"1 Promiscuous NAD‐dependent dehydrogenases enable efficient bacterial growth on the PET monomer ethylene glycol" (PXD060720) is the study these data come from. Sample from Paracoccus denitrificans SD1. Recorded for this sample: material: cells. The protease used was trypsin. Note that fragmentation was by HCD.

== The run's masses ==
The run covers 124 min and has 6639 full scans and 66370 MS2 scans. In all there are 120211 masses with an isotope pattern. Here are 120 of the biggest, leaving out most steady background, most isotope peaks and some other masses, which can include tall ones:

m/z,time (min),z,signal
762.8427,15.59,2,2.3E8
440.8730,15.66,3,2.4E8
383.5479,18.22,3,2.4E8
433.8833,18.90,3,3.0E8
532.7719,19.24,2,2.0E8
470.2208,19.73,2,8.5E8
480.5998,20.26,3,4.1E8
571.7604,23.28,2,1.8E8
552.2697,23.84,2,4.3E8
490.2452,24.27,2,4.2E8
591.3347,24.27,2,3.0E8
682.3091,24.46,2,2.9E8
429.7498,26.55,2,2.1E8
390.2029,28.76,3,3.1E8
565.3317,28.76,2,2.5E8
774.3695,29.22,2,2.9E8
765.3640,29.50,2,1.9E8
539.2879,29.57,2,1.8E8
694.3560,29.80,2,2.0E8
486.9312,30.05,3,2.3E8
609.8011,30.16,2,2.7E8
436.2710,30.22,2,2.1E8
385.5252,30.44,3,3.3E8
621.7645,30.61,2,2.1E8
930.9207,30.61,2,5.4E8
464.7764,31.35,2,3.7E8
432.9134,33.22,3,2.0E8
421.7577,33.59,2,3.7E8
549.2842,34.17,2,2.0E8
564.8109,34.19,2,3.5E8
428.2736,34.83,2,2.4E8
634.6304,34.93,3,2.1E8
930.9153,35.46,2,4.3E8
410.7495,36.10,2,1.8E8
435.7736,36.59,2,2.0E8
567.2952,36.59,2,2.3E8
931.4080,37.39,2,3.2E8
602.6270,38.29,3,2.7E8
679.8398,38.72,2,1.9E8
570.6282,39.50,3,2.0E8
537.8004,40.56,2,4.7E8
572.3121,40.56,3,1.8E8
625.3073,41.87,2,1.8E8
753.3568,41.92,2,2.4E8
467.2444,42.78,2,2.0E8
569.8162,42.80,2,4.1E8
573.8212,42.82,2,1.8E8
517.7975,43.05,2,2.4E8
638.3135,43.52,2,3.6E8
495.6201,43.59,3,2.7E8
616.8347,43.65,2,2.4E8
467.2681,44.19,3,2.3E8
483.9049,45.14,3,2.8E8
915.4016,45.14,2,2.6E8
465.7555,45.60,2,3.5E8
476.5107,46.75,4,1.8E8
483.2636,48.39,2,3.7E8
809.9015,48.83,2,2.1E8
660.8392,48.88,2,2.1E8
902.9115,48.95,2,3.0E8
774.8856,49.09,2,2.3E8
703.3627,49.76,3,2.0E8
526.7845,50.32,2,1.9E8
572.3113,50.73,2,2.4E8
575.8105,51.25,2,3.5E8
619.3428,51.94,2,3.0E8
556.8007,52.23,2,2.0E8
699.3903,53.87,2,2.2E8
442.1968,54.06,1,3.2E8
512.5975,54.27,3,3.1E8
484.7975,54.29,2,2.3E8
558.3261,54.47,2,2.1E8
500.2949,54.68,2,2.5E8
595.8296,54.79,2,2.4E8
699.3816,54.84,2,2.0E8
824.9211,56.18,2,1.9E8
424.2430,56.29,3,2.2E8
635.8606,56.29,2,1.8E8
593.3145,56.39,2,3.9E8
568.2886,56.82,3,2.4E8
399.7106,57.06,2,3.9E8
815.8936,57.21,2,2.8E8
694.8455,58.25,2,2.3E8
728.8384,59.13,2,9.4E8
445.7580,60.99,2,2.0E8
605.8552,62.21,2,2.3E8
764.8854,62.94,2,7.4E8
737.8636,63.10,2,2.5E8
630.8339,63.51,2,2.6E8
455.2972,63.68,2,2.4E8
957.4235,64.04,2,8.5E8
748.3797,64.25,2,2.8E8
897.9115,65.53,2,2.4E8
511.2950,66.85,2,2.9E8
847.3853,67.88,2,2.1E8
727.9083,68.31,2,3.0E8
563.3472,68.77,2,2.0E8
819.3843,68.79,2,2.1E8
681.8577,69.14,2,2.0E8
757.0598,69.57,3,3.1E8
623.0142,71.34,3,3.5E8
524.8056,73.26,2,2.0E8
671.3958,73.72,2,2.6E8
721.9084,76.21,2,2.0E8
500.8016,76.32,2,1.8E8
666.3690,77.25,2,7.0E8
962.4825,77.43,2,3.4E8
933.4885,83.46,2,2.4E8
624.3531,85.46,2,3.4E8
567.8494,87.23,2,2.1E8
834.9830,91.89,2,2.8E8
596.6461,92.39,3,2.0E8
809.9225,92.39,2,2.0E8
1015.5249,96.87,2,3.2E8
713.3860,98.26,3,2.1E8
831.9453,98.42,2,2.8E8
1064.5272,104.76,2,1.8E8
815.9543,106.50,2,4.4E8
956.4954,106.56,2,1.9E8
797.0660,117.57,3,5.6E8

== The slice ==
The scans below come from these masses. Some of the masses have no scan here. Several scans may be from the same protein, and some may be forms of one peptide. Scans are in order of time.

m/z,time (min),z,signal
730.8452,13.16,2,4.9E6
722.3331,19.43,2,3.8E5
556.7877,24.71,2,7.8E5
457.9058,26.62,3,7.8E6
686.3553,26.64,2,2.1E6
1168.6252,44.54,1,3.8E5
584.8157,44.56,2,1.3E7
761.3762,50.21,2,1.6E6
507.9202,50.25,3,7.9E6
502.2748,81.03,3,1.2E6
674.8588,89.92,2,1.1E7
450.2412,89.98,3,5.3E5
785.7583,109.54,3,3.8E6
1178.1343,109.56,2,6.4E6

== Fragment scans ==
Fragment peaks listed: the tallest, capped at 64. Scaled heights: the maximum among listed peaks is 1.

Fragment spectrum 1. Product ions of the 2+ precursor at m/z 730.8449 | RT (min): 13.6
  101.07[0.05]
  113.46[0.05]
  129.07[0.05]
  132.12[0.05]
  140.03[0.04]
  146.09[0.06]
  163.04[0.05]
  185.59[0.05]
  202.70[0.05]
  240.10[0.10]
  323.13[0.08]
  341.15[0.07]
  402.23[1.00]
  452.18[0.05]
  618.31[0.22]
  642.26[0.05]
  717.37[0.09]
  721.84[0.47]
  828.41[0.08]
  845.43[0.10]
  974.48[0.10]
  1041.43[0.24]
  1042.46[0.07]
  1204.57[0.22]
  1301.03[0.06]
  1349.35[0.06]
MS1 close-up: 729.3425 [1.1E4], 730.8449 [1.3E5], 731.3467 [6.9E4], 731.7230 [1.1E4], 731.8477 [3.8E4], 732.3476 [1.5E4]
Potential peptides:
1. QQTEEQVTDPSAK (high)
Source protein: Transcriptional regulator, LysR family (Pden_3972, A1B944)
Explained peaks:
  101.07[0.05] a1
  113.46[0.05] unknown
  129.07[0.05] unknown
  132.12[0.05] unknown
  140.03[0.04] unknown
  146.09[0.06] unknown
  163.04[0.05] unknown
  185.59[0.05] unknown
  202.70[0.05] unknown
  240.10[0.10] b2-NH3
  323.13[0.08] unknown
  341.15[0.07] b3-NH3
  402.23[1.00] y4
  452.18[0.05] unknown
  618.31[0.22] y6
  642.26[0.05] unknown
  717.37[0.09] y7
  721.84[0.47] prec-H2O^2+
  828.41[0.08] y8-NH3
  845.43[0.10] y8
  974.48[0.10] y9
  1041.43[0.24] b9-H2O
  1042.46[0.07] unknown
  1204.57[0.22] y11
  1301.03[0.06] unknown
  1349.35[0.06] unknown

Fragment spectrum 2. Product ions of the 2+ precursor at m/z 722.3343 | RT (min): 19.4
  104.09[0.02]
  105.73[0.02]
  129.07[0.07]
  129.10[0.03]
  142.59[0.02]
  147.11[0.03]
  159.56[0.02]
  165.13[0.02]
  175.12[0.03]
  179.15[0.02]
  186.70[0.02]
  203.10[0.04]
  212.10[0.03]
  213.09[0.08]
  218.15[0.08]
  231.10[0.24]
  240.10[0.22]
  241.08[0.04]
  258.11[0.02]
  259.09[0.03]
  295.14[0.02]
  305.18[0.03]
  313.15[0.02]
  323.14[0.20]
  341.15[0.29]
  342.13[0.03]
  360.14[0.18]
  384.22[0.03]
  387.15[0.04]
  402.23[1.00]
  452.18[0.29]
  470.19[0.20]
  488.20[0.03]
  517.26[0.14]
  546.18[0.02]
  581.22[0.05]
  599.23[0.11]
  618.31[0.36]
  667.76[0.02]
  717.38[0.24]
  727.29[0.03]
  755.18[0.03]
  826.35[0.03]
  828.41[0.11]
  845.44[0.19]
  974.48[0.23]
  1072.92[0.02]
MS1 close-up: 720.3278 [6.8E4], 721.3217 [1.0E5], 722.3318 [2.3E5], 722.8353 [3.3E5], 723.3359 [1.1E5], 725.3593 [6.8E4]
Against scan 1, this peptide measures about 17.02 Da lighter. Recurring here: that scan's y4, y6, y7, y8 and y9.
Potential peptides:
1. [Gln->pyro-Glu]-QQTEEQVTDPSAK (high)
Source protein: Transcriptional regulator, LysR family (Pden_3972, A1B944)
Explained peaks:
  104.09[0.02] unknown
  105.73[0.02] unknown
  129.07[0.07] unknown
  129.10[0.03] y1-H2O
  142.59[0.02] unknown
  147.11[0.03] y1
  159.56[0.02] unknown
  165.13[0.02] unknown
  175.12[0.03] unknown
  179.15[0.02] unknown
  186.70[0.02] unknown
  203.10[0.04] int. TE-CO
  212.10[0.03] a2
  213.09[0.08] int. DP
  218.15[0.08] y2
  231.10[0.24] int. TE
  240.10[0.22] b2
  241.08[0.04] int. EE-H2O
  258.11[0.02] int. EQ
  259.09[0.03] int. EE
  295.14[0.02] unknown
  305.18[0.03] y3
  313.15[0.02] a3
  323.14[0.20] b3-H2O
  341.15[0.29] b3
  342.13[0.03] unknown
  360.14[0.18] int. TEE
  384.22[0.03] y4-H2O
  387.15[0.04] unknown
  402.23[1.00] y4
  452.18[0.29] b4-H2O
  470.19[0.20] b4
  488.20[0.03] int. QTEE
  517.26[0.14] y5
  546.18[0.02] unknown
  581.22[0.05] b5-H2O
  599.23[0.11] b5
  618.31[0.36] y6
  667.76[0.02] unknown
  717.38[0.24] y7
  727.29[0.03] b6
  755.18[0.03] unknown
  826.35[0.03] b7
  828.41[0.11] y8-NH3
  845.44[0.19] y8
  974.48[0.23] y9
  1072.92[0.02] unknown

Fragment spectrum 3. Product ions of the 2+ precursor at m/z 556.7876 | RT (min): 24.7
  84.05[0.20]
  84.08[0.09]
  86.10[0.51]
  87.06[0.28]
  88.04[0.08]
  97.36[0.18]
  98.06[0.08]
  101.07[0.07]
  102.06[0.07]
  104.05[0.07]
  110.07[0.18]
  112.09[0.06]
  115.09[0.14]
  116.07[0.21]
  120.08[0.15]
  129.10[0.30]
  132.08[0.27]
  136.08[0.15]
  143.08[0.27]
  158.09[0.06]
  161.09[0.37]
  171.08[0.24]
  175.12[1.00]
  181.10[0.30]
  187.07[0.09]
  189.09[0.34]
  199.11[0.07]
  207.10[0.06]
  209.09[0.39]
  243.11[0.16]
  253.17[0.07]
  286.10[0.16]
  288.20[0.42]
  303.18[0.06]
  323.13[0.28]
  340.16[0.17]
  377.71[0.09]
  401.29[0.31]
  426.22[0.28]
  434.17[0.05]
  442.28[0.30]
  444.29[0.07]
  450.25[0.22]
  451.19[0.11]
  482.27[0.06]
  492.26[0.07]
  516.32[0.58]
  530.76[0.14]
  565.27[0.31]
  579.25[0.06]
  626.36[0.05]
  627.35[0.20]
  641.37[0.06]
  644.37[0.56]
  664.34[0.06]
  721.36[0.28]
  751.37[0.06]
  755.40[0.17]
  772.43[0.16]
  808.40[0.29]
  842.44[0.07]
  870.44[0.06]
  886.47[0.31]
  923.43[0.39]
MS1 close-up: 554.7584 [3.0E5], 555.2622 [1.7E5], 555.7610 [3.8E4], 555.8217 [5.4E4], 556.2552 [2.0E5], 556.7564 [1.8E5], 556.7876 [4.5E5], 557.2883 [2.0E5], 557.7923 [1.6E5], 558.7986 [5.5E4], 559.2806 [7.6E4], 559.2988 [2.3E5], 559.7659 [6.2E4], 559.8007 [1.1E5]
Potential peptides:
1. EPNQQDLIR (high)
Source protein: Transcriptional regulator, LysR family (Pden_3972, A1B944)
Explained peaks:
  84.05[0.20] Imm-E-H2O
  84.08[0.09] unknown
  86.10[0.51] Imm-L/I
  87.06[0.28] Imm-N
  88.04[0.08] Imm-D
  97.36[0.18] unknown
  98.06[0.08] unknown
  101.07[0.07] Imm-Q
  102.06[0.07] a1
  104.05[0.07] unknown
  110.07[0.18] unknown
  112.09[0.06] Imm-R-NH3
  115.09[0.14] unknown
  116.07[0.21] unknown
  120.08[0.15] unknown
  129.10[0.30] unknown
  132.08[0.27] unknown
  136.08[0.15] unknown
  143.08[0.27] unknown
  158.09[0.06] y1-NH3
  161.09[0.37] unknown
  171.08[0.24] unknown
  175.12[1.00] y1
  181.10[0.30] unknown
  187.07[0.09] unknown
  189.09[0.34] unknown
  199.11[0.07] a2
  207.10[0.06] unknown
  209.09[0.39] b2-H2O
  243.11[0.16] int. NQ
  253.17[0.07] unknown
  286.10[0.16] unknown
  288.20[0.42] y2
  303.18[0.06] unknown
  323.13[0.28] b3-H2O
  340.16[0.17] int. PNQ
  377.71[0.09] y6-H2O^2+
  401.29[0.31] y3
  426.22[0.28] unknown
  434.17[0.05] unknown
  442.28[0.30] unknown
  444.29[0.07] unknown
  450.25[0.22] unknown
  451.19[0.11] b4-H2O
  482.27[0.06] unknown
  492.26[0.07] y8^2+
  516.32[0.58] y4
  530.76[0.14] unknown
  565.27[0.31] unknown
  579.25[0.06] b5-H2O
  626.36[0.05] y5-H2O
  627.35[0.20] y5-NH3
  641.37[0.06] unknown
  644.37[0.56] y5
  664.34[0.06] unknown
  721.36[0.28] unknown
  751.37[0.06] unknown
  755.40[0.17] y6-NH3
  772.43[0.16] y6
  808.40[0.29] unknown
  842.44[0.07] unknown
  870.44[0.06] unknown
  886.47[0.31] y7
  923.43[0.39] unknown

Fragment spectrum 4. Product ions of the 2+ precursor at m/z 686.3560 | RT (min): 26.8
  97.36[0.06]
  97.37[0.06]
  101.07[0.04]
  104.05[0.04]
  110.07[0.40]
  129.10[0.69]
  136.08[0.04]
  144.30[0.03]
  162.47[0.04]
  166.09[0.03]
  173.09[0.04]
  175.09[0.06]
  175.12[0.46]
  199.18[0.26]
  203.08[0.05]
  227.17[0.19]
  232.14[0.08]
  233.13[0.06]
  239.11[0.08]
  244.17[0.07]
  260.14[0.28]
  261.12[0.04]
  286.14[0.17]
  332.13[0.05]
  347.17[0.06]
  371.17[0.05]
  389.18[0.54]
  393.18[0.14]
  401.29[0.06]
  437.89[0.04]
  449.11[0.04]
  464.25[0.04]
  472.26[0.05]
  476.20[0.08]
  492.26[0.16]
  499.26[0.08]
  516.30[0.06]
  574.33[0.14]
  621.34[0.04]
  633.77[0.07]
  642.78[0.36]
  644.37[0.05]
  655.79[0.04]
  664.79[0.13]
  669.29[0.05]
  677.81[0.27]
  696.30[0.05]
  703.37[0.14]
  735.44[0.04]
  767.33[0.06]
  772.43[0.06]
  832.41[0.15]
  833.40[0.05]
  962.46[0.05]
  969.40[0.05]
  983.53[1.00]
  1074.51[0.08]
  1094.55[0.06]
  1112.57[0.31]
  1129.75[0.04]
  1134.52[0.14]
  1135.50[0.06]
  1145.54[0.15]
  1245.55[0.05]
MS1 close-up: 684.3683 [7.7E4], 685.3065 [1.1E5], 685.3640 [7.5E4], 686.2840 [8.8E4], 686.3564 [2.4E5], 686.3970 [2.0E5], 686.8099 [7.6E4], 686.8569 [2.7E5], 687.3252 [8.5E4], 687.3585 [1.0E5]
Compared with scan 3, this peptide measures about 259.14 Da heavier. The peaks in common include scan 3's y1, y3, y5, y6 and y8^2+.
Potential peptides:
1. MKEPNQQDLIR (high)
Source protein: Transcriptional regulator, LysR family (Pden_3972, A1B944)
Explained peaks:
  97.36[0.06] unknown
  97.37[0.06] unknown
  101.07[0.04] Imm-Q
  104.05[0.04] Imm-M
  110.07[0.40] unknown
  129.10[0.69] unknown
  136.08[0.04] unknown
  144.30[0.03] unknown
  162.47[0.04] unknown
  166.09[0.03] unknown
  173.09[0.04] unknown
  175.09[0.06] unknown
  175.12[0.46] y1
  199.18[0.26] unknown
  203.08[0.05] unknown
  227.17[0.19] unknown
  232.14[0.08] unknown
  233.13[0.06] unknown
  239.11[0.08] unknown
  244.17[0.07] unknown
  260.14[0.28] b2
  261.12[0.04] unknown
  286.14[0.17] unknown
  332.13[0.05] unknown
  347.17[0.06] unknown
  371.17[0.05] b3-H2O
  389.18[0.54] b3
  393.18[0.14] unknown
  401.29[0.06] y3
  437.89[0.04] unknown
  449.11[0.04] unknown
  464.25[0.04] unknown
  472.26[0.05] unknown
  476.20[0.08] unknown
  492.26[0.16] y8^2+
  499.26[0.08] unknown
  516.30[0.06] unknown
  574.33[0.14] unknown
  621.34[0.04] unknown
  633.77[0.07] unknown
  642.78[0.36] unknown
  644.37[0.05] y5
  655.79[0.04] unknown
  664.79[0.13] unknown
  669.29[0.05] unknown
  677.81[0.27] unknown
  696.30[0.05] unknown
  703.37[0.14] unknown
  735.44[0.04] unknown
  767.33[0.06] unknown
  772.43[0.06] y6
  832.41[0.15] unknown
  833.40[0.05] unknown
  962.46[0.05] unknown
  969.40[0.05] unknown
  983.53[1.00] y8
  1074.51[0.08] unknown
  1094.55[0.06] y9-H2O
  1112.57[0.31] y9
  1129.75[0.04] unknown
  1134.52[0.14] unknown
  1135.50[0.06] unknown
  1145.54[0.15] unknown
  1245.55[0.05] unknown

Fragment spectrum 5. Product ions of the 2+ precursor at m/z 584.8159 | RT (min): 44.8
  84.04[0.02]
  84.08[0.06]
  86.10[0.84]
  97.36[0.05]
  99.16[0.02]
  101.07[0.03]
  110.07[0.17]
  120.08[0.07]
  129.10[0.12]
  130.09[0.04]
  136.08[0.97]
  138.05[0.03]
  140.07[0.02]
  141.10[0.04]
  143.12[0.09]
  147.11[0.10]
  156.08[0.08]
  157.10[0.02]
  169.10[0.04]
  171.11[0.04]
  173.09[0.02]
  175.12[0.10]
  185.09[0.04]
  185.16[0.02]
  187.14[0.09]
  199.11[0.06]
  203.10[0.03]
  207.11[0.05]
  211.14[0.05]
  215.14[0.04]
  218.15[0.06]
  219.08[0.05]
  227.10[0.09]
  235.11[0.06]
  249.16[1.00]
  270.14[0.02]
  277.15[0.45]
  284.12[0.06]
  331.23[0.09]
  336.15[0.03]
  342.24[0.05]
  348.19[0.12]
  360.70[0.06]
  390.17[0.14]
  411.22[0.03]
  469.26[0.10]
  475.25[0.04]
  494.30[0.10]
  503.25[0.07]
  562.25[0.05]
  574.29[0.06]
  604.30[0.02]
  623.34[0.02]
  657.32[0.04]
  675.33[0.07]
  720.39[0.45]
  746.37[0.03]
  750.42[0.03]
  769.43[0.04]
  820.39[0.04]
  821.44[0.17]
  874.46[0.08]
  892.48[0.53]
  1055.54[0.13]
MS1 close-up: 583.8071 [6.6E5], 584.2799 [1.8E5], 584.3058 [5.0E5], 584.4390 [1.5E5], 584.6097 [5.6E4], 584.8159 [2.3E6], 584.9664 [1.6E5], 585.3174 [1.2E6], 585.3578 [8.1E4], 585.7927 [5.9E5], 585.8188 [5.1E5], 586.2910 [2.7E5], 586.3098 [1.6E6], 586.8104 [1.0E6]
Potential peptides:
1. LYATPEYLAK (high)
Source protein: Transcriptional regulator, LysR family (Pden_3972, A1B944)
Explained peaks:
  84.04[0.02] Imm-E-H2O
  84.08[0.06] Imm-K-NH3
  86.10[0.84] Imm-L/I
  97.36[0.05] unknown
  99.16[0.02] unknown
  101.07[0.03] unknown
  110.07[0.17] unknown
  120.08[0.07] unknown
  129.10[0.12] y1-H2O
  130.09[0.04] y1-NH3
  136.08[0.97] Imm-Y
  138.05[0.03] unknown
  140.07[0.02] unknown
  141.10[0.04] unknown
  143.12[0.09] unknown
  147.11[0.10] y1
  156.08[0.08] unknown
  157.10[0.02] unknown
  169.10[0.04] unknown
  171.11[0.04] int. TP-CO
  173.09[0.02] int. AT
  175.12[0.10] unknown
  185.09[0.04] unknown
  185.16[0.02] unknown
  187.14[0.09] unknown
  199.11[0.06] int. TP
  203.10[0.03] unknown
  207.11[0.05] int. YA-CO
  211.14[0.05] unknown
  215.14[0.04] unknown
  218.15[0.06] y2
  219.08[0.05] unknown
  227.10[0.09] unknown
  235.11[0.06] int. YA
  249.16[1.00] a2
  270.14[0.02] int. ATP
  277.15[0.45] b2
  284.12[0.06] unknown
  331.23[0.09] y3
  336.15[0.03] int. YAT
  342.24[0.05] unknown
  348.19[0.12] b3
  360.70[0.06] y6^2+
  390.17[0.14] int. PEY
  411.22[0.03] y7^2+
  469.26[0.10] unknown
  475.25[0.04] unknown
  494.30[0.10] y4
  503.25[0.07] int. PEYL
  562.25[0.05] unknown
  574.29[0.06] int. PEYLA
  604.30[0.02] unknown
  623.34[0.02] y5
  657.32[0.04] b6-H2O
  675.33[0.07] b6
  720.39[0.45] y6
  746.37[0.03] unknown
  750.42[0.03] unknown
  769.43[0.04] unknown
  820.39[0.04] b7-H2O
  821.44[0.17] y7
  874.46[0.08] y8-H2O
  892.48[0.53] y8
  1055.54[0.13] y9

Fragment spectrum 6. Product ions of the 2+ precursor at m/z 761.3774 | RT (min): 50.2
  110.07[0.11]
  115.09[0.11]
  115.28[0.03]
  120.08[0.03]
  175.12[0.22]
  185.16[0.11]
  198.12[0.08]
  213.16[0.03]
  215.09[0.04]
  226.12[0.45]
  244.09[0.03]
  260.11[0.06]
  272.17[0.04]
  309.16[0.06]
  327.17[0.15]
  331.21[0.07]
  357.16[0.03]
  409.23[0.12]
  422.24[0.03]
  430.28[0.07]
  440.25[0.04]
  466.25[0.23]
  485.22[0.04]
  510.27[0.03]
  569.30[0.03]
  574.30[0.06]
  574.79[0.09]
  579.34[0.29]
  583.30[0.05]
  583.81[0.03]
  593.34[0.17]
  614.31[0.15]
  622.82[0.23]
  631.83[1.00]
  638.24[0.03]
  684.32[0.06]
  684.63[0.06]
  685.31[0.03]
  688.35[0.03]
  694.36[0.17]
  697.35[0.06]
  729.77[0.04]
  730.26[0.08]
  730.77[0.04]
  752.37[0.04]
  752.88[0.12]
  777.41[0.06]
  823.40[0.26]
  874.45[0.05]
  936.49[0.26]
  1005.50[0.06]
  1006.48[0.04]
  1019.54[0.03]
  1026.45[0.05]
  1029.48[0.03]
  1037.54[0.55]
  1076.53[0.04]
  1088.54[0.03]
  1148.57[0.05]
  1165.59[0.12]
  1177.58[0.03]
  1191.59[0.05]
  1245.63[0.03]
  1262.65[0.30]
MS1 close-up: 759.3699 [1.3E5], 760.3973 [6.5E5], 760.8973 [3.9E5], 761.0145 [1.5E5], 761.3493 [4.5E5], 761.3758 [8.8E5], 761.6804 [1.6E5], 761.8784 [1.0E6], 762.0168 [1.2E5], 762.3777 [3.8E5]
Potential peptides:
1. AGMPQTLEDLGPHR (high)
Source protein: Transcriptional regulator, LysR family (Pden_3972, A1B944)
Explained peaks:
  110.07[0.11] Imm-H
  115.09[0.11] unknown
  115.28[0.03] unknown
  120.08[0.03] unknown
  175.12[0.22] y1
  185.16[0.11] unknown
  198.12[0.08] int. PQ-CO
  213.16[0.03] unknown
  215.09[0.04] unknown
  226.12[0.45] int. PQ
  244.09[0.03] unknown
  260.11[0.06] b3
  272.17[0.04] unknown
  309.16[0.06] int. PQT-H2O
  327.17[0.15] int. PQT
  331.21[0.07] unknown
  357.16[0.03] b4
  409.23[0.12] y3
  422.24[0.03] unknown
  430.28[0.07] unknown
  440.25[0.04] int. PQTL
  466.25[0.23] y4
  485.22[0.04] b5
  510.27[0.03] y9-H2O^2+
  569.30[0.03] int. PQTLE
  574.30[0.06] y10-H2O^2+
  574.79[0.09] y10-NH3^2+
  579.34[0.29] y5
  583.30[0.05] y10^2+
  583.81[0.03] unknown
  593.34[0.17] unknown
  614.31[0.15] unknown
  622.82[0.23] y11-H2O^2+
  631.83[1.00] y11^2+
  638.24[0.03] unknown
  684.32[0.06] int. PQTLED
  684.63[0.06] unknown
  685.31[0.03] unknown
  688.35[0.03] y12-H2O^2+
  694.36[0.17] y6
  697.35[0.06] y12^2+
  729.77[0.04] unknown
  730.26[0.08] unknown
  730.77[0.04] unknown
  752.37[0.04] prec-H2O^2+
  752.88[0.12] unknown
  777.41[0.06] unknown
  823.40[0.26] y7
  874.45[0.05] unknown
  936.49[0.26] y8
  1005.50[0.06] unknown
  1006.48[0.04] unknown
  1019.54[0.03] unknown
  1026.45[0.05] unknown
  1029.48[0.03] unknown
  1037.54[0.55] y9
  1076.53[0.04] unknown
  1088.54[0.03] unknown
  1148.57[0.05] y10-NH3
  1165.59[0.12] y10
  1177.58[0.03] unknown
  1191.59[0.05] unknown
  1245.63[0.03] y11-NH3
  1262.65[0.30] y11

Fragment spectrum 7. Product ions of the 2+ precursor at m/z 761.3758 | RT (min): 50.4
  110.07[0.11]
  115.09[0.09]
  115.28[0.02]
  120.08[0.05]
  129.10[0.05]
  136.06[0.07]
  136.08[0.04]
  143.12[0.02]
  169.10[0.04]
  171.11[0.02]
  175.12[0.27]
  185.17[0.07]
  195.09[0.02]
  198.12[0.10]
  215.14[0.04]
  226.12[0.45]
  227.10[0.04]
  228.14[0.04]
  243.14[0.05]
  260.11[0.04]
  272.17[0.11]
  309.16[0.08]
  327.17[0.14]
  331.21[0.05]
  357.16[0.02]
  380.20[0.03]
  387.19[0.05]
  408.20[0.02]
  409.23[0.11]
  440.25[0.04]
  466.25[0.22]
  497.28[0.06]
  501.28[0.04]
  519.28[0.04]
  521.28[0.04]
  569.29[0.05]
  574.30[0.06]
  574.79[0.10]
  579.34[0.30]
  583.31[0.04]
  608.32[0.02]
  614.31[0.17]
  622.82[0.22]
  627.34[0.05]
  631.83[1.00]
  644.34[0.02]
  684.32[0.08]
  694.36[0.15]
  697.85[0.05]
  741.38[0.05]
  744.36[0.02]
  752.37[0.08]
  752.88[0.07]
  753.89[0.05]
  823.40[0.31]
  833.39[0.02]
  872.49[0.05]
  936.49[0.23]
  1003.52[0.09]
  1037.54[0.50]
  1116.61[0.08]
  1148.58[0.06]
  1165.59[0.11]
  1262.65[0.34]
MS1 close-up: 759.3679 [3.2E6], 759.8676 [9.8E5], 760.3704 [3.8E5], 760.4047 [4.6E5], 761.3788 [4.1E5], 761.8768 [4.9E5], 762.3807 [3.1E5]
The same precursor as scan 6 and at about the same time. Shared peaks include that scan's y6, y7, y8, y9, y10, y10^2+, y11 and y11^2+.
Potential peptides:
1. AGMPQTLEDLGPHR (high)
Source protein: Transcriptional regulator, LysR family (Pden_3972, A1B944)
Explained peaks:
  110.07[0.11] Imm-H
  115.09[0.09] unknown
  115.28[0.02] unknown
  120.08[0.05] unknown
  129.10[0.05] unknown
  136.06[0.07] unknown
  136.08[0.04] unknown
  143.12[0.02] int. LG-CO
  169.10[0.04] unknown
  171.11[0.02] int. LG
  175.12[0.27] y1
  185.17[0.07] unknown
  195.09[0.02] unknown
  198.12[0.10] int. PQ-CO
  215.14[0.04] int. TL
  226.12[0.45] int. PQ
  227.10[0.04] unknown
  228.14[0.04] unknown
  243.14[0.05] int. LE
  260.11[0.04] b3
  272.17[0.11] unknown
  309.16[0.08] int. PQT-H2O
  327.17[0.14] int. PQT
  331.21[0.05] unknown
  357.16[0.02] b4
  380.20[0.03] unknown
  387.19[0.05] unknown
  408.20[0.02] unknown
  409.23[0.11] y3
  440.25[0.04] int. PQTL
  466.25[0.22] y4
  497.28[0.06] unknown
  501.28[0.04] unknown
  519.28[0.04] unknown
  521.28[0.04] unknown
  569.29[0.05] int. PQTLE
  574.30[0.06] y10-H2O^2+
  574.79[0.10] y10-NH3^2+
  579.34[0.30] y5
  583.31[0.04] y10^2+
  608.32[0.02] unknown
  614.31[0.17] unknown
  622.82[0.22] y11-H2O^2+
  627.34[0.05] unknown
  631.83[1.00] y11^2+
  644.34[0.02] unknown
  684.32[0.08] int. PQTLED
  694.36[0.15] y6
  697.85[0.05] unknown
  741.38[0.05] unknown
  744.36[0.02] unknown
  752.37[0.08] prec-H2O^2+
  752.88[0.07] unknown
  753.89[0.05] unknown
  823.40[0.31] y7
  833.39[0.02] unknown
  872.49[0.05] unknown
  936.49[0.23] y8
  1003.52[0.09] unknown
  1037.54[0.50] y9
  1116.61[0.08] unknown
  1148.58[0.06] y10-NH3
  1165.59[0.11] y10
  1262.65[0.34] y11

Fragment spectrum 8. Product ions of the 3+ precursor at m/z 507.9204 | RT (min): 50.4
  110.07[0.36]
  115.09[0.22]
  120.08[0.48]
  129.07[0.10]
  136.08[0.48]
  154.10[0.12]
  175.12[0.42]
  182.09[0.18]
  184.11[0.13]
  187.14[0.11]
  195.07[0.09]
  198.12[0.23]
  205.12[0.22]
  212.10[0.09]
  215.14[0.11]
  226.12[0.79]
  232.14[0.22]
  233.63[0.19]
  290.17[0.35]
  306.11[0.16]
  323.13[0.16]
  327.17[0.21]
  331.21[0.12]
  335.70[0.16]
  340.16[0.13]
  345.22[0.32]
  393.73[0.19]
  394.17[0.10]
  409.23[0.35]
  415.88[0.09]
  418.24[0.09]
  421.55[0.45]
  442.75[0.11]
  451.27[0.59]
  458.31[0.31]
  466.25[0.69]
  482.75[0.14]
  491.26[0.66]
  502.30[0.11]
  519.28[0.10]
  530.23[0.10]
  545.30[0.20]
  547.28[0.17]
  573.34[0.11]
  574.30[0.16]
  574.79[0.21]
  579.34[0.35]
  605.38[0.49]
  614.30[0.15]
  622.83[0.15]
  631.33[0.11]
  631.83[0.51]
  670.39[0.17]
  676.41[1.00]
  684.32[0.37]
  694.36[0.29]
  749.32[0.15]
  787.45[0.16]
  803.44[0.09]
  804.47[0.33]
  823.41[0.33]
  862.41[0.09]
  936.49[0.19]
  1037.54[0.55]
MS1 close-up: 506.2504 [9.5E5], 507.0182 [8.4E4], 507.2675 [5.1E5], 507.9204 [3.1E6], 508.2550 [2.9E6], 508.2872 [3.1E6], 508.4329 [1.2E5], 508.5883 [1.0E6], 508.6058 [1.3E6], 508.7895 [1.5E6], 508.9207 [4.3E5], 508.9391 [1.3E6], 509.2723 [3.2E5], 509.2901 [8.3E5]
The same neutral mass as scan 6, at another charge and at about the same time. The peaks in common include scan 6's y3, y4, y5, y6, y7, y8, y9 and y11^2+.
Potential peptides:
1. AGMPQTLEDLGPHR (high)
Source protein: Transcriptional regulator, LysR family (Pden_3972, A1B944)
Explained peaks:
  110.07[0.36] Imm-H
  115.09[0.22] unknown
  120.08[0.48] unknown
  129.07[0.10] b2
  136.08[0.48] unknown
  154.10[0.12] unknown
  175.12[0.42] y1
  182.09[0.18] unknown
  184.11[0.13] unknown
  187.14[0.11] unknown
  195.07[0.09] unknown
  198.12[0.23] unknown
  205.12[0.22] y3^2+
  212.10[0.09] unknown
  215.14[0.11] unknown
  226.12[0.79] unknown
  232.14[0.22] unknown
  233.63[0.19] y4^2+
  290.17[0.35] y5^2+
  306.11[0.16] unknown
  323.13[0.16] unknown
  327.17[0.21] int. PQT
  331.21[0.12] unknown
  335.70[0.16] unknown
  340.16[0.13] unknown
  345.22[0.32] unknown
  393.73[0.19] unknown
  394.17[0.10] unknown
  409.23[0.35] y3
  415.88[0.09] unknown
  418.24[0.09] unknown
  421.55[0.45] y11^3+
  442.75[0.11] unknown
  451.27[0.59] unknown
  458.31[0.31] unknown
  466.25[0.69] y4
  482.75[0.14] unknown
  491.26[0.66] unknown
  502.30[0.11] unknown
  519.28[0.10] y9^2+
  530.23[0.10] unknown
  545.30[0.20] unknown
  547.28[0.17] unknown
  573.34[0.11] unknown
  574.30[0.16] y10-H2O^2+
  574.79[0.21] y10-NH3^2+
  579.34[0.35] y5
  605.38[0.49] unknown
  614.30[0.15] unknown
  622.83[0.15] unknown
  631.33[0.11] unknown
  631.83[0.51] y11^2+
  670.39[0.17] unknown
  676.41[1.00] unknown
  684.32[0.37] int. PQTLED
  694.36[0.29] y6
  749.32[0.15] unknown
  787.45[0.16] unknown
  803.44[0.09] unknown
  804.47[0.33] unknown
  823.41[0.33] y7
  862.41[0.09] unknown
  936.49[0.19] y8
  1037.54[0.55] y9
Probable co-eluting peptide: REEYGNIIVDVGR/3 at m/z 507.27, with 232.14 -> y2 | 331.21 -> y3 | 545.30 -> y5 | 749.32 -> b6 | 862.41 -> b7

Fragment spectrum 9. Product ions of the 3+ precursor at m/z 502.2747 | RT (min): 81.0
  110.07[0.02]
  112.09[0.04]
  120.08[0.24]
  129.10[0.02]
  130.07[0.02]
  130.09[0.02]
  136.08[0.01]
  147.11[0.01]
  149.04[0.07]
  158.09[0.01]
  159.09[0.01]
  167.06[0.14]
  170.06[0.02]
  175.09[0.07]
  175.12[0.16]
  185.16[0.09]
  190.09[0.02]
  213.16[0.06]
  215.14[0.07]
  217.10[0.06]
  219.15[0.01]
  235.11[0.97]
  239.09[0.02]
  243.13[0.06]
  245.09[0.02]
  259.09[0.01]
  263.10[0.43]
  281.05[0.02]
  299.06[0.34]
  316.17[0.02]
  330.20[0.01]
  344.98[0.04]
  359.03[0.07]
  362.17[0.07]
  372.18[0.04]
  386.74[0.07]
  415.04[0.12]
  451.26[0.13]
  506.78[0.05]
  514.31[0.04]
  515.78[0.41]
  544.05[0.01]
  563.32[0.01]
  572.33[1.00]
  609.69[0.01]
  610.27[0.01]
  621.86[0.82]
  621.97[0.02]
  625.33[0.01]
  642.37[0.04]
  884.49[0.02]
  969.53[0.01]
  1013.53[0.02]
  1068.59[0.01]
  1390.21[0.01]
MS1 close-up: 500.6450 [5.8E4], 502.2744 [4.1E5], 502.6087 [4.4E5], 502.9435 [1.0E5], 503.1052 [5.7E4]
Potential peptides:
1. DFVLEEIQSLRR (high)
Source protein: Transcriptional regulator, LysR family (Pden_3972, A1B944)
Explained peaks:
  110.07[0.02] unknown
  112.09[0.04] Imm-R-NH3
  120.08[0.24] Imm-F
  129.10[0.02] unknown
  130.07[0.02] unknown
  130.09[0.02] unknown
  136.08[0.01] unknown
  147.11[0.01] unknown
  149.04[0.07] unknown
  158.09[0.01] y1-NH3
  159.09[0.01] unknown
  167.06[0.14] unknown
  170.06[0.02] unknown
  175.09[0.07] unknown
  175.12[0.16] y1
  185.16[0.09] int. VL-CO
  190.09[0.02] unknown
  213.16[0.06] int. VL
  215.14[0.07] int. LE-CO
  217.10[0.06] unknown
  219.15[0.01] unknown
  235.11[0.97] a2
  239.09[0.02] unknown
  243.13[0.06] int. LE
  245.09[0.02] b2-H2O
  259.09[0.01] int. EE
  263.10[0.43] b2
  281.05[0.02] unknown
  299.06[0.34] unknown
  316.17[0.02] unknown
  330.20[0.01] y5^2+
  344.98[0.04] unknown
  359.03[0.07] unknown
  362.17[0.07] b3
  372.18[0.04] int. LEE
  386.74[0.07] y6^2+
  415.04[0.12] unknown
  451.26[0.13] y7^2+
  506.78[0.05] y8-H2O^2+
  514.31[0.04] y4-NH3
  515.78[0.41] y8^2+
  544.05[0.01] unknown
  563.32[0.01] y9-H2O^2+
  572.33[1.00] y9^2+
  609.69[0.01] unknown
  610.27[0.01] unknown
  621.86[0.82] y10^2+
  621.97[0.02] unknown
  625.33[0.01] unknown
  642.37[0.04] y5-NH3
  884.49[0.02] y7-NH3
  969.53[0.01] unknown
  1013.53[0.02] y8-NH3
  1068.59[0.01] unknown
  1390.21[0.01] unknown

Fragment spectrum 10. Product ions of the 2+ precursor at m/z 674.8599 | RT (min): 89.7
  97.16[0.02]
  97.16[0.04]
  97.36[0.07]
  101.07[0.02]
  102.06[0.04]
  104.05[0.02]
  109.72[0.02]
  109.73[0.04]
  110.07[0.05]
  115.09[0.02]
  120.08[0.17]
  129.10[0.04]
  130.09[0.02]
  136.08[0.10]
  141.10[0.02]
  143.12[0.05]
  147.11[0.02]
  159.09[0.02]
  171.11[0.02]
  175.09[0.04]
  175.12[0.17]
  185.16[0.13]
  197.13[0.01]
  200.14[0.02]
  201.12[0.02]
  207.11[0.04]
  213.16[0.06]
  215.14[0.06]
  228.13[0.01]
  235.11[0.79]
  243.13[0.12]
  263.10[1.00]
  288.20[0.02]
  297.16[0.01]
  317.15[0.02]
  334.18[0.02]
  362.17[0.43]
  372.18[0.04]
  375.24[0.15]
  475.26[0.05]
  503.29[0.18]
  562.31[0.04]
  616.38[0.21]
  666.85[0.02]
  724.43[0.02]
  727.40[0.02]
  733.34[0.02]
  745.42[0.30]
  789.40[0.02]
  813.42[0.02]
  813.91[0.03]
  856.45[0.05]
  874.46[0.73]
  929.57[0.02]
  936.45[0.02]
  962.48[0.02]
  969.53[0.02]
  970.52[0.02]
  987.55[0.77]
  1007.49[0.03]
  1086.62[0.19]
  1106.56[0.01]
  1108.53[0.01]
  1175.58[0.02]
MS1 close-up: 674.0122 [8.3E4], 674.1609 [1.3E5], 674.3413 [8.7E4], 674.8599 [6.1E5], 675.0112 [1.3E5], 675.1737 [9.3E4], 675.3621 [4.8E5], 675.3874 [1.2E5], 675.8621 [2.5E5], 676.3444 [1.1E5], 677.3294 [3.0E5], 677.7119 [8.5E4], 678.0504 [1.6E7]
Relative to scan 9, the neutral mass is about 156.10 Da lighter. Recurring here: that scan's b2, b3 and y1.
Potential peptides:
1. DFVLEEIQSLR (high)
Source protein: Transcriptional regulator, LysR family (Pden_3972, A1B944)
Explained peaks:
  97.16[0.02] unknown
  97.16[0.04] unknown
  97.36[0.07] unknown
  101.07[0.02] Imm-Q
  102.06[0.04] Imm-E
  104.05[0.02] unknown
  109.72[0.02] unknown
  109.73[0.04] unknown
  110.07[0.05] unknown
  115.09[0.02] unknown
  120.08[0.17] Imm-F
  129.10[0.04] unknown
  130.09[0.02] unknown
  136.08[0.10] unknown
  141.10[0.02] unknown
  143.12[0.05] unknown
  147.11[0.02] unknown
  159.09[0.02] unknown
  171.11[0.02] unknown
  175.09[0.04] unknown
  175.12[0.17] y1
  185.16[0.13] int. VL-CO
  197.13[0.01] unknown
  200.14[0.02] unknown
  201.12[0.02] int. SL
  207.11[0.04] unknown
  213.16[0.06] int. VL
  215.14[0.06] int. LE-CO
  228.13[0.01] unknown
  235.11[0.79] a2
  243.13[0.12] int. LE
  263.10[1.00] b2
  288.20[0.02] y2
  297.16[0.01] unknown
  317.15[0.02] unknown
  334.18[0.02] a3
  362.17[0.43] b3
  372.18[0.04] int. LEE
  375.24[0.15] y3
  475.26[0.05] b4
  503.29[0.18] y4
  562.31[0.04] unknown
  616.38[0.21] y5
  666.85[0.02] unknown
  724.43[0.02] unknown
  727.40[0.02] unknown
  733.34[0.02] b6
  745.42[0.30] y6
  789.40[0.02] unknown
  813.42[0.02] unknown
  813.91[0.03] unknown
  856.45[0.05] y7-H2O
  874.46[0.73] y7
  929.57[0.02] unknown
  936.45[0.02] unknown
  962.48[0.02] unknown
  969.53[0.02] y8-H2O
  970.52[0.02] y8-NH3
  987.55[0.77] y8
  1007.49[0.03] unknown
  1086.62[0.19] y9
  1106.56[0.01] unknown
  1108.53[0.01] unknown
  1175.58[0.02] unknown

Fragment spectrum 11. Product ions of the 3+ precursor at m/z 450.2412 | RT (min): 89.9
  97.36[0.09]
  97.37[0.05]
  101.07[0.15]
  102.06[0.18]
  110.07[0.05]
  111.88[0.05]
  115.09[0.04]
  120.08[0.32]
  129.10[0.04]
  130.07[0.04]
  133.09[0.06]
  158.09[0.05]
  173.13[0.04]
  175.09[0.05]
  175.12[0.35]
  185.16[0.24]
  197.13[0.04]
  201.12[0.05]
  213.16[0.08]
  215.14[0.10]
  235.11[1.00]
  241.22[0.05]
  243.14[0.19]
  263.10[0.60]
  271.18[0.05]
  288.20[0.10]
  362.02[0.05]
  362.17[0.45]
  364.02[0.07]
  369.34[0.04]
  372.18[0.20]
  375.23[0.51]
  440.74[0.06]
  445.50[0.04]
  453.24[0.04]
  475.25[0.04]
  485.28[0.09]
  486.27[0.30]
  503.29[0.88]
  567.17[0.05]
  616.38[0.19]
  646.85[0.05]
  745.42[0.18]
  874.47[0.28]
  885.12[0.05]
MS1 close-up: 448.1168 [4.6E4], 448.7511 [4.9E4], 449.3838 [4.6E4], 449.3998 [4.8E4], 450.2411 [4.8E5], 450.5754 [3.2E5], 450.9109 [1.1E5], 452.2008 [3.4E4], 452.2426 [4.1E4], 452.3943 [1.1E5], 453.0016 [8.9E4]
The same neutral mass as scan 10, in a different charge state and at about the same time. The peaks in common include that scan's b4, y1, y2, y3, y4, y5, y6 and y7.
Potential peptides:
1. DFVLEEIQSLR (high)
Source protein: Transcriptional regulator, LysR family (Pden_3972, A1B944)
Explained peaks:
  97.36[0.09] unknown
  97.37[0.05] unknown
  101.07[0.15] Imm-Q
  102.06[0.18] Imm-E
  110.07[0.05] unknown
  111.88[0.05] unknown
  115.09[0.04] unknown
  120.08[0.32] Imm-F
  129.10[0.04] unknown
  130.07[0.04] unknown
  133.09[0.06] unknown
  158.09[0.05] y1-NH3
  173.13[0.04] int. SL-CO
  175.09[0.05] unknown
  175.12[0.35] y1
  185.16[0.24] int. VL-CO
  197.13[0.04] unknown
  201.12[0.05] int. SL
  213.16[0.08] int. VL
  215.14[0.10] int. LE-CO
  235.11[1.00] a2
  241.22[0.05] unknown
  243.14[0.19] int. LE
  263.10[0.60] b2
  271.18[0.05] y2-NH3
  288.20[0.10] y2
  362.02[0.05] unknown
  362.17[0.45] b3
  364.02[0.07] unknown
  369.34[0.04] unknown
  372.18[0.20] int. LEE
  375.23[0.51] y3
  440.74[0.06] unknown
  445.50[0.04] unknown
  453.24[0.04] unknown
  475.25[0.04] b4
  485.28[0.09] y4-H2O
  486.27[0.30] y4-NH3
  503.29[0.88] y4
  567.17[0.05] unknown
  616.38[0.19] y5
  646.85[0.05] unknown
  745.42[0.18] y6
  874.47[0.28] y7
  885.12[0.05] unknown

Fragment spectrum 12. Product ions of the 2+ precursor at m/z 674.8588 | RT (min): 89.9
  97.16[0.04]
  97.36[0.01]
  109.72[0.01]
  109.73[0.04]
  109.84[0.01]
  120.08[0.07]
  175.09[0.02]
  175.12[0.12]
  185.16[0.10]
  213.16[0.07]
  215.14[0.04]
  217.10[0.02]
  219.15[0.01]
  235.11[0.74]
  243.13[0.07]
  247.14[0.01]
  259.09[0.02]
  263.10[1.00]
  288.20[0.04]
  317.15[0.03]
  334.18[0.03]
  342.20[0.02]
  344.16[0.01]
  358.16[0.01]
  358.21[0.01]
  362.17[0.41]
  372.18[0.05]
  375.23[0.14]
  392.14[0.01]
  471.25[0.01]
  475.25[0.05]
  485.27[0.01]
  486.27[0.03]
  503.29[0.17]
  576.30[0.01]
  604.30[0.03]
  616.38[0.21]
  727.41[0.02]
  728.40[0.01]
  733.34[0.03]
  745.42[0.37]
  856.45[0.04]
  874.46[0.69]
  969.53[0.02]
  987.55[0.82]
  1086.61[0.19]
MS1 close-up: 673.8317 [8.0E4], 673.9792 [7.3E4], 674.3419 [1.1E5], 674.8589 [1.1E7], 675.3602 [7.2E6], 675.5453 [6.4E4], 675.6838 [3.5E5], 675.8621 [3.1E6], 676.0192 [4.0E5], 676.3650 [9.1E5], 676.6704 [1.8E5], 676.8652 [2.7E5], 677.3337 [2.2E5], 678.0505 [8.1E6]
The same neutral mass as scan 11, in a different charge state and at about the same time. Recurring here: that scan's b4, y1, y2, y3, y4, y5, y6 and y7.
Potential peptides:
1. DFVLEEIQSLR (high)
Source protein: Transcriptional regulator, LysR family (Pden_3972, A1B944)
Explained peaks:
  97.16[0.04] unknown
  97.36[0.01] unknown
  109.72[0.01] unknown
  109.73[0.04] unknown
  109.84[0.01] unknown
  120.08[0.07] Imm-F
  175.09[0.02] unknown
  175.12[0.12] y1
  185.16[0.10] int. VL-CO
  213.16[0.07] int. VL
  215.14[0.04] int. LE-CO
  217.10[0.02] unknown
  219.15[0.01] int. FV-CO
  235.11[0.74] a2
  243.13[0.07] int. LE
  247.14[0.01] int. FV
  259.09[0.02] int. EE
  263.10[1.00] b2
  288.20[0.04] y2
  317.15[0.03] unknown
  334.18[0.03] a3
  342.20[0.02] int. VLE
  344.16[0.01] b3-H2O
  358.16[0.01] unknown
  358.21[0.01] y3-NH3
  362.17[0.41] b3
  372.18[0.05] int. LEE
  375.23[0.14] y3
  392.14[0.01] unknown
  471.25[0.01] int. VLEE
  475.25[0.05] b4
  485.27[0.01] y8-H2O^2+
  486.27[0.03] y4-NH3
  503.29[0.17] y4
  576.30[0.01] a5
  604.30[0.03] b5
  616.38[0.21] y5
  727.41[0.02] y6-H2O
  728.40[0.01] unknown
  733.34[0.03] b6
  745.42[0.37] y6
  856.45[0.04] y7-H2O
  874.46[0.69] y7
  969.53[0.02] y8-H2O
  987.55[0.82] y8
  1086.61[0.19] y9

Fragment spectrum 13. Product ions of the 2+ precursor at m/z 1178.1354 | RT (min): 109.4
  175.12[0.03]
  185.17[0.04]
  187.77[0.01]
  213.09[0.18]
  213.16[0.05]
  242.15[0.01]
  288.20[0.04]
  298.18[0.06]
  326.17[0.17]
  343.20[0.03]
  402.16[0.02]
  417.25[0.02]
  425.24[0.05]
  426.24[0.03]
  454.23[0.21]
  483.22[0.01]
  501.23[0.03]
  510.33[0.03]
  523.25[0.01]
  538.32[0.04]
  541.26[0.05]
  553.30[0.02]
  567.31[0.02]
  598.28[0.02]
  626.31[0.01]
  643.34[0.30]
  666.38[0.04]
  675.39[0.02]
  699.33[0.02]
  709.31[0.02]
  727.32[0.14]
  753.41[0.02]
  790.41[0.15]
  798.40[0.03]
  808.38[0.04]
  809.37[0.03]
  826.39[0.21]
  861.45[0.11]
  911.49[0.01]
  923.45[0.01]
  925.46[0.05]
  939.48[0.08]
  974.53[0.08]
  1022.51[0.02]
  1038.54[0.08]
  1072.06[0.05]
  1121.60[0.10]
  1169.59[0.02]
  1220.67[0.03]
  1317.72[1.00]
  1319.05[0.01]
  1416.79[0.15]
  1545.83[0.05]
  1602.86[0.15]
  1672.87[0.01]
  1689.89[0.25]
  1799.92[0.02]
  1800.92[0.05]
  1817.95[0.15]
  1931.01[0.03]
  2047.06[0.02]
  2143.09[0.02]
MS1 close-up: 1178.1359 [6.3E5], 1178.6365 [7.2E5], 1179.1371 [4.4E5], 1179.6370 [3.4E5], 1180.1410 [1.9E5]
Potential peptides:
1. VLPDIQSGEVPVFLAFPEELR (high)
Source protein: Transcriptional regulator, LysR family (Pden_3972, A1B944)
Explained peaks:
  175.12[0.03] y1
  185.17[0.04] a2
  187.77[0.01] unknown
  213.09[0.18] int. PD
  213.16[0.05] b2
  242.15[0.01] int. IQ
  288.20[0.04] y2
  298.18[0.06] unknown
  326.17[0.17] int. LPD
  343.20[0.03] unknown
  402.16[0.02] int. QSGE
  417.25[0.02] y3
  425.24[0.05] b4
  426.24[0.03] unknown
  454.23[0.21] int. PDIQ
  483.22[0.01] unknown
  501.23[0.03] unknown
  510.33[0.03] a5
  523.25[0.01] unknown
  538.32[0.04] b5
  541.26[0.05] int. PDIQS
  553.30[0.02] unknown
  567.31[0.02] unknown
  598.28[0.02] int. PDIQSG
  626.31[0.01] y5-NH3
  643.34[0.30] y5
  666.38[0.04] b6
  675.39[0.02] int. PVFLAF
  699.33[0.02] unknown
  709.31[0.02] unknown
  727.32[0.14] unknown
  753.41[0.02] b7
  790.41[0.15] y6
  798.40[0.03] unknown
  808.38[0.04] unknown
  809.37[0.03] unknown
  826.39[0.21] unknown
  861.45[0.11] y7
  911.49[0.01] a9
  923.45[0.01] unknown
  925.46[0.05] unknown
  939.48[0.08] b9
  974.53[0.08] y8
  1022.51[0.02] unknown
  1038.54[0.08] b10
  1072.06[0.05] y19^2+
  1121.60[0.10] y9
  1169.59[0.02] unknown
  1220.67[0.03] y10
  1317.72[1.00] y11
  1319.05[0.01] unknown
  1416.79[0.15] y12
  1545.83[0.05] y13
  1602.86[0.15] y14
  1672.87[0.01] y15-NH3
  1689.89[0.25] y15
  1799.92[0.02] y16-H2O
  1800.92[0.05] y16-NH3
  1817.95[0.15] y16
  1931.01[0.03] y17
  2047.06[0.02] unknown
  2143.09[0.02] y19

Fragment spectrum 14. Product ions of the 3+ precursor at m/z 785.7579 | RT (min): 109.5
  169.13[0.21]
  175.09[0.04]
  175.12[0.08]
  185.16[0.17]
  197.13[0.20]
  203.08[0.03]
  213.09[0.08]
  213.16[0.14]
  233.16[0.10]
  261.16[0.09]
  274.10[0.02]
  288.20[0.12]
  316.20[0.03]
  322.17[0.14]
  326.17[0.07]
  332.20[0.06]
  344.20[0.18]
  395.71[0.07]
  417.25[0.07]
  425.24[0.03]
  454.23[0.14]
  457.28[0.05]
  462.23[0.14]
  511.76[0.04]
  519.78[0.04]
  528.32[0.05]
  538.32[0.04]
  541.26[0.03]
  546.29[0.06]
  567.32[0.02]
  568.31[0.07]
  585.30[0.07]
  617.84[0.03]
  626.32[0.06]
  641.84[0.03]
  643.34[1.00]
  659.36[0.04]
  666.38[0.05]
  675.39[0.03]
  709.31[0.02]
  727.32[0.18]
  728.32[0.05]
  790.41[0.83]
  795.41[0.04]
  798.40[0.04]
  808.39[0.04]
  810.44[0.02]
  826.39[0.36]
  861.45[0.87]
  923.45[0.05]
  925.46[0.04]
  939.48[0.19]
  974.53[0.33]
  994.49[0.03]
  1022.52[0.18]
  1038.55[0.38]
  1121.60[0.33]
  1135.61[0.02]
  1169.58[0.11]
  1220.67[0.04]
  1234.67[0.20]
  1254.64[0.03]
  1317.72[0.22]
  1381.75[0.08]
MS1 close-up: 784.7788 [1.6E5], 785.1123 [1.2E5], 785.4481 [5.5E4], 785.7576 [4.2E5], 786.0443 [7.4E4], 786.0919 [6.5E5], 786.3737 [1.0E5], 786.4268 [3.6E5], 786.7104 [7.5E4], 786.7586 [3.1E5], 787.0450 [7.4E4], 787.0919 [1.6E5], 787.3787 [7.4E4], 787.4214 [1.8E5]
Same neutral mass as scan 13, at another charge and at about the same time. Shared peaks include scan 13's y3, y5, y6, y7, y8, y9, y10 and y11.
Potential peptides:
1. VLPDIQSGEVPVFLAFPEELR (high)
Source protein: Transcriptional regulator, LysR family (Pden_3972, A1B944)
Explained peaks:
  169.13[0.21] int. VP-CO
  175.09[0.04] unknown
  175.12[0.08] y1
  185.16[0.17] a2
  197.13[0.20] int. VP
  203.08[0.03] unknown
  213.09[0.08] int. PD
  213.16[0.14] b2
  233.16[0.10] int. FL-CO
  261.16[0.09] int. FL
  274.10[0.02] int. SGE
  288.20[0.12] y2
  316.20[0.03] unknown
  322.17[0.14] y5^2+
  326.17[0.07] int. LPD
  332.20[0.06] int. FLA
  344.20[0.18] int. PVF
  395.71[0.07] y6^2+
  417.25[0.07] y3
  425.24[0.03] b4
  454.23[0.14] int. PDIQ
  457.28[0.05] int. PVFL
  462.23[0.14] unknown
  511.76[0.04] unknown
  519.78[0.04] unknown
  528.32[0.05] int. PVFLA
  538.32[0.04] b5
  541.26[0.03] int. PDIQS
  546.29[0.06] y4
  567.32[0.02] unknown
  568.31[0.07] unknown
  585.30[0.07] unknown
  617.84[0.03] unknown
  626.32[0.06] y5-NH3
  641.84[0.03] unknown
  643.34[1.00] y5
  659.36[0.04] y11^2+
  666.38[0.05] b6
  675.39[0.03] int. PVFLAF
  709.31[0.02] unknown
  727.32[0.18] unknown
  728.32[0.05] unknown
  790.41[0.83] y6
  795.41[0.04] unknown
  798.40[0.04] unknown
  808.39[0.04] unknown
  810.44[0.02] b8
  826.39[0.36] unknown
  861.45[0.87] y7
  923.45[0.05] unknown
  925.46[0.04] unknown
  939.48[0.19] b9
  974.53[0.33] y8
  994.49[0.03] unknown
  1022.52[0.18] unknown
  1038.55[0.38] b10
  1121.60[0.33] y9
  1135.61[0.02] b11
  1169.58[0.11] unknown
  1220.67[0.04] y10
  1234.67[0.20] b12
  1254.64[0.03] unknown
  1317.72[0.22] y11
  1381.75[0.08] b13

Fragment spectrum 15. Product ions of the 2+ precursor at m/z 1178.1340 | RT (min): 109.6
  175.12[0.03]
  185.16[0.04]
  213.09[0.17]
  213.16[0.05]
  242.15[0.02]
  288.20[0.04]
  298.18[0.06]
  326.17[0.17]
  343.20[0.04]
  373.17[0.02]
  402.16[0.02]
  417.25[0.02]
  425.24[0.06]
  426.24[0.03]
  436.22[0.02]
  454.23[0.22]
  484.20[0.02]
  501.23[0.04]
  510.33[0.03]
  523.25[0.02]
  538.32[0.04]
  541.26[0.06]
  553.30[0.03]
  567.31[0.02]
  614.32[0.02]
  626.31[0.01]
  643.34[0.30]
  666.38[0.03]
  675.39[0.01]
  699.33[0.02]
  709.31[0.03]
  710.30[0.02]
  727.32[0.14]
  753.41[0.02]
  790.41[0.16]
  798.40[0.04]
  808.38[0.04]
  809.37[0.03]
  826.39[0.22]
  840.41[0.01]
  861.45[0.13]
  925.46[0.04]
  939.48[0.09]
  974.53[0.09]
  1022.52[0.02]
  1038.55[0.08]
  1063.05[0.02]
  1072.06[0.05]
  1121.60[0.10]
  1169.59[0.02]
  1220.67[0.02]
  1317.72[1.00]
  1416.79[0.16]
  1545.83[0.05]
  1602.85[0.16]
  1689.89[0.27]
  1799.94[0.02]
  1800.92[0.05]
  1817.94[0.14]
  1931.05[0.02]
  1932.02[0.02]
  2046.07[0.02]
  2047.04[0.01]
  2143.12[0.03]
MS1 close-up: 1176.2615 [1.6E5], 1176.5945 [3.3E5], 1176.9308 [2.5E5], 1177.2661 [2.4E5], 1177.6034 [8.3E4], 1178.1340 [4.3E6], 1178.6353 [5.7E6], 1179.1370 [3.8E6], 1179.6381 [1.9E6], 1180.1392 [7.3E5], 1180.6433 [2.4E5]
Same neutral mass as scan 14, in a different charge state and at about the same time. Recurring here: scan 14's y3, y5, y6, y7, y8, y9, y10 and y11.
Potential peptides:
1. VLPDIQSGEVPVFLAFPEELR (high)
Source protein: Transcriptional regulator, LysR family (Pden_3972, A1B944)
Explained peaks:
  175.12[0.03] y1
  185.16[0.04] a2
  213.09[0.17] int. PD
  213.16[0.05] b2
  242.15[0.02] int. IQ
  288.20[0.04] y2
  298.18[0.06] unknown
  326.17[0.17] int. LPD
  343.20[0.04] unknown
  373.17[0.02] int. SGEV
  402.16[0.02] int. QSGE
  417.25[0.02] y3
  425.24[0.06] b4
  426.24[0.03] unknown
  436.22[0.02] unknown
  454.23[0.22] int. PDIQ
  484.20[0.02] unknown
  501.23[0.04] unknown
  510.33[0.03] a5
  523.25[0.02] unknown
  538.32[0.04] b5
  541.26[0.06] int. PDIQS
  553.30[0.03] unknown
  567.31[0.02] unknown
  614.32[0.02] unknown
  626.31[0.01] y5-NH3
  643.34[0.30] y5
  666.38[0.03] b6
  675.39[0.01] int. PVFLAF
  699.33[0.02] unknown
  709.31[0.03] unknown
  710.30[0.02] unknown
  727.32[0.14] unknown
  753.41[0.02] b7
  790.41[0.16] y6
  798.40[0.04] unknown
  808.38[0.04] unknown
  809.37[0.03] unknown
  826.39[0.22] unknown
  840.41[0.01] unknown
  861.45[0.13] y7
  925.46[0.04] unknown
  939.48[0.09] b9
  974.53[0.09] y8
  1022.52[0.02] unknown
  1038.55[0.08] b10
  1063.05[0.02] y19-H2O^2+
  1072.06[0.05] y19^2+
  1121.60[0.10] y9
  1169.59[0.02] unknown
  1220.67[0.02] y10
  1317.72[1.00] y11
  1416.79[0.16] y12
  1545.83[0.05] y13
  1602.85[0.16] y14
  1689.89[0.27] y15
  1799.94[0.02] y16-H2O
  1800.92[0.05] y16-NH3
  1817.94[0.14] y16
  1931.05[0.02] unknown
  1932.02[0.02] unknown
  2046.07[0.02] y18
  2047.04[0.01] unknown
  2143.12[0.03] y19

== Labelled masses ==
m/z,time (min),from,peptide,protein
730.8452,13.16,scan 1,QQTEEQVTDPSAK,"Transcriptional regulator, LysR family (A1B944)"
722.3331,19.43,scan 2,[Gln->pyro-Glu]-QQTEEQVTDPSAK,"Transcriptional regulator, LysR family (A1B944)"
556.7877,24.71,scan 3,EPNQQDLIR,"Transcriptional regulator, LysR family (A1B944)"
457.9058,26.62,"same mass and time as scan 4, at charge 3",MKEPNQQDLIR,"Transcriptional regulator, LysR family (A1B944)"
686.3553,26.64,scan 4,MKEPNQQDLIR,"Transcriptional regulator, LysR family (A1B944)"
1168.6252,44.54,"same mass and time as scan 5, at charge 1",LYATPEYLAK,"Transcriptional regulator, LysR family (A1B944)"
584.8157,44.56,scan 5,LYATPEYLAK,"Transcriptional regulator, LysR family (A1B944)"
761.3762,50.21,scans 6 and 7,AGMPQTLEDLGPHR,"Transcriptional regulator, LysR family (A1B944)"
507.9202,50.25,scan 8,AGMPQTLEDLGPHR,"Transcriptional regulator, LysR family (A1B944)"
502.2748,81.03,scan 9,DFVLEEIQSLRR,"Transcriptional regulator, LysR family (A1B944)"
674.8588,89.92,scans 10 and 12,DFVLEEIQSLR,"Transcriptional regulator, LysR family (A1B944)"
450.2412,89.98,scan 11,DFVLEEIQSLR,"Transcriptional regulator, LysR family (A1B944)"
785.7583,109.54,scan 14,VLPDIQSGEVPVFLAFPEELR,"Transcriptional regulator, LysR family (A1B944)"
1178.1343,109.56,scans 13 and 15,VLPDIQSGEVPVFLAFPEELR,"Transcriptional regulator, LysR family (A1B944)"

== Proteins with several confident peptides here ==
- Scans 1, 2, 3, 4, 5, 6, 7, 8, 9, 10, 11, 12, 13, 14 and 15: 8 peptides of Transcriptional regulator, LysR family (Pden_3972, A1B944). These scans cover residues 151-161, 171-194, 259-279 and 289-313 of its 313 residues.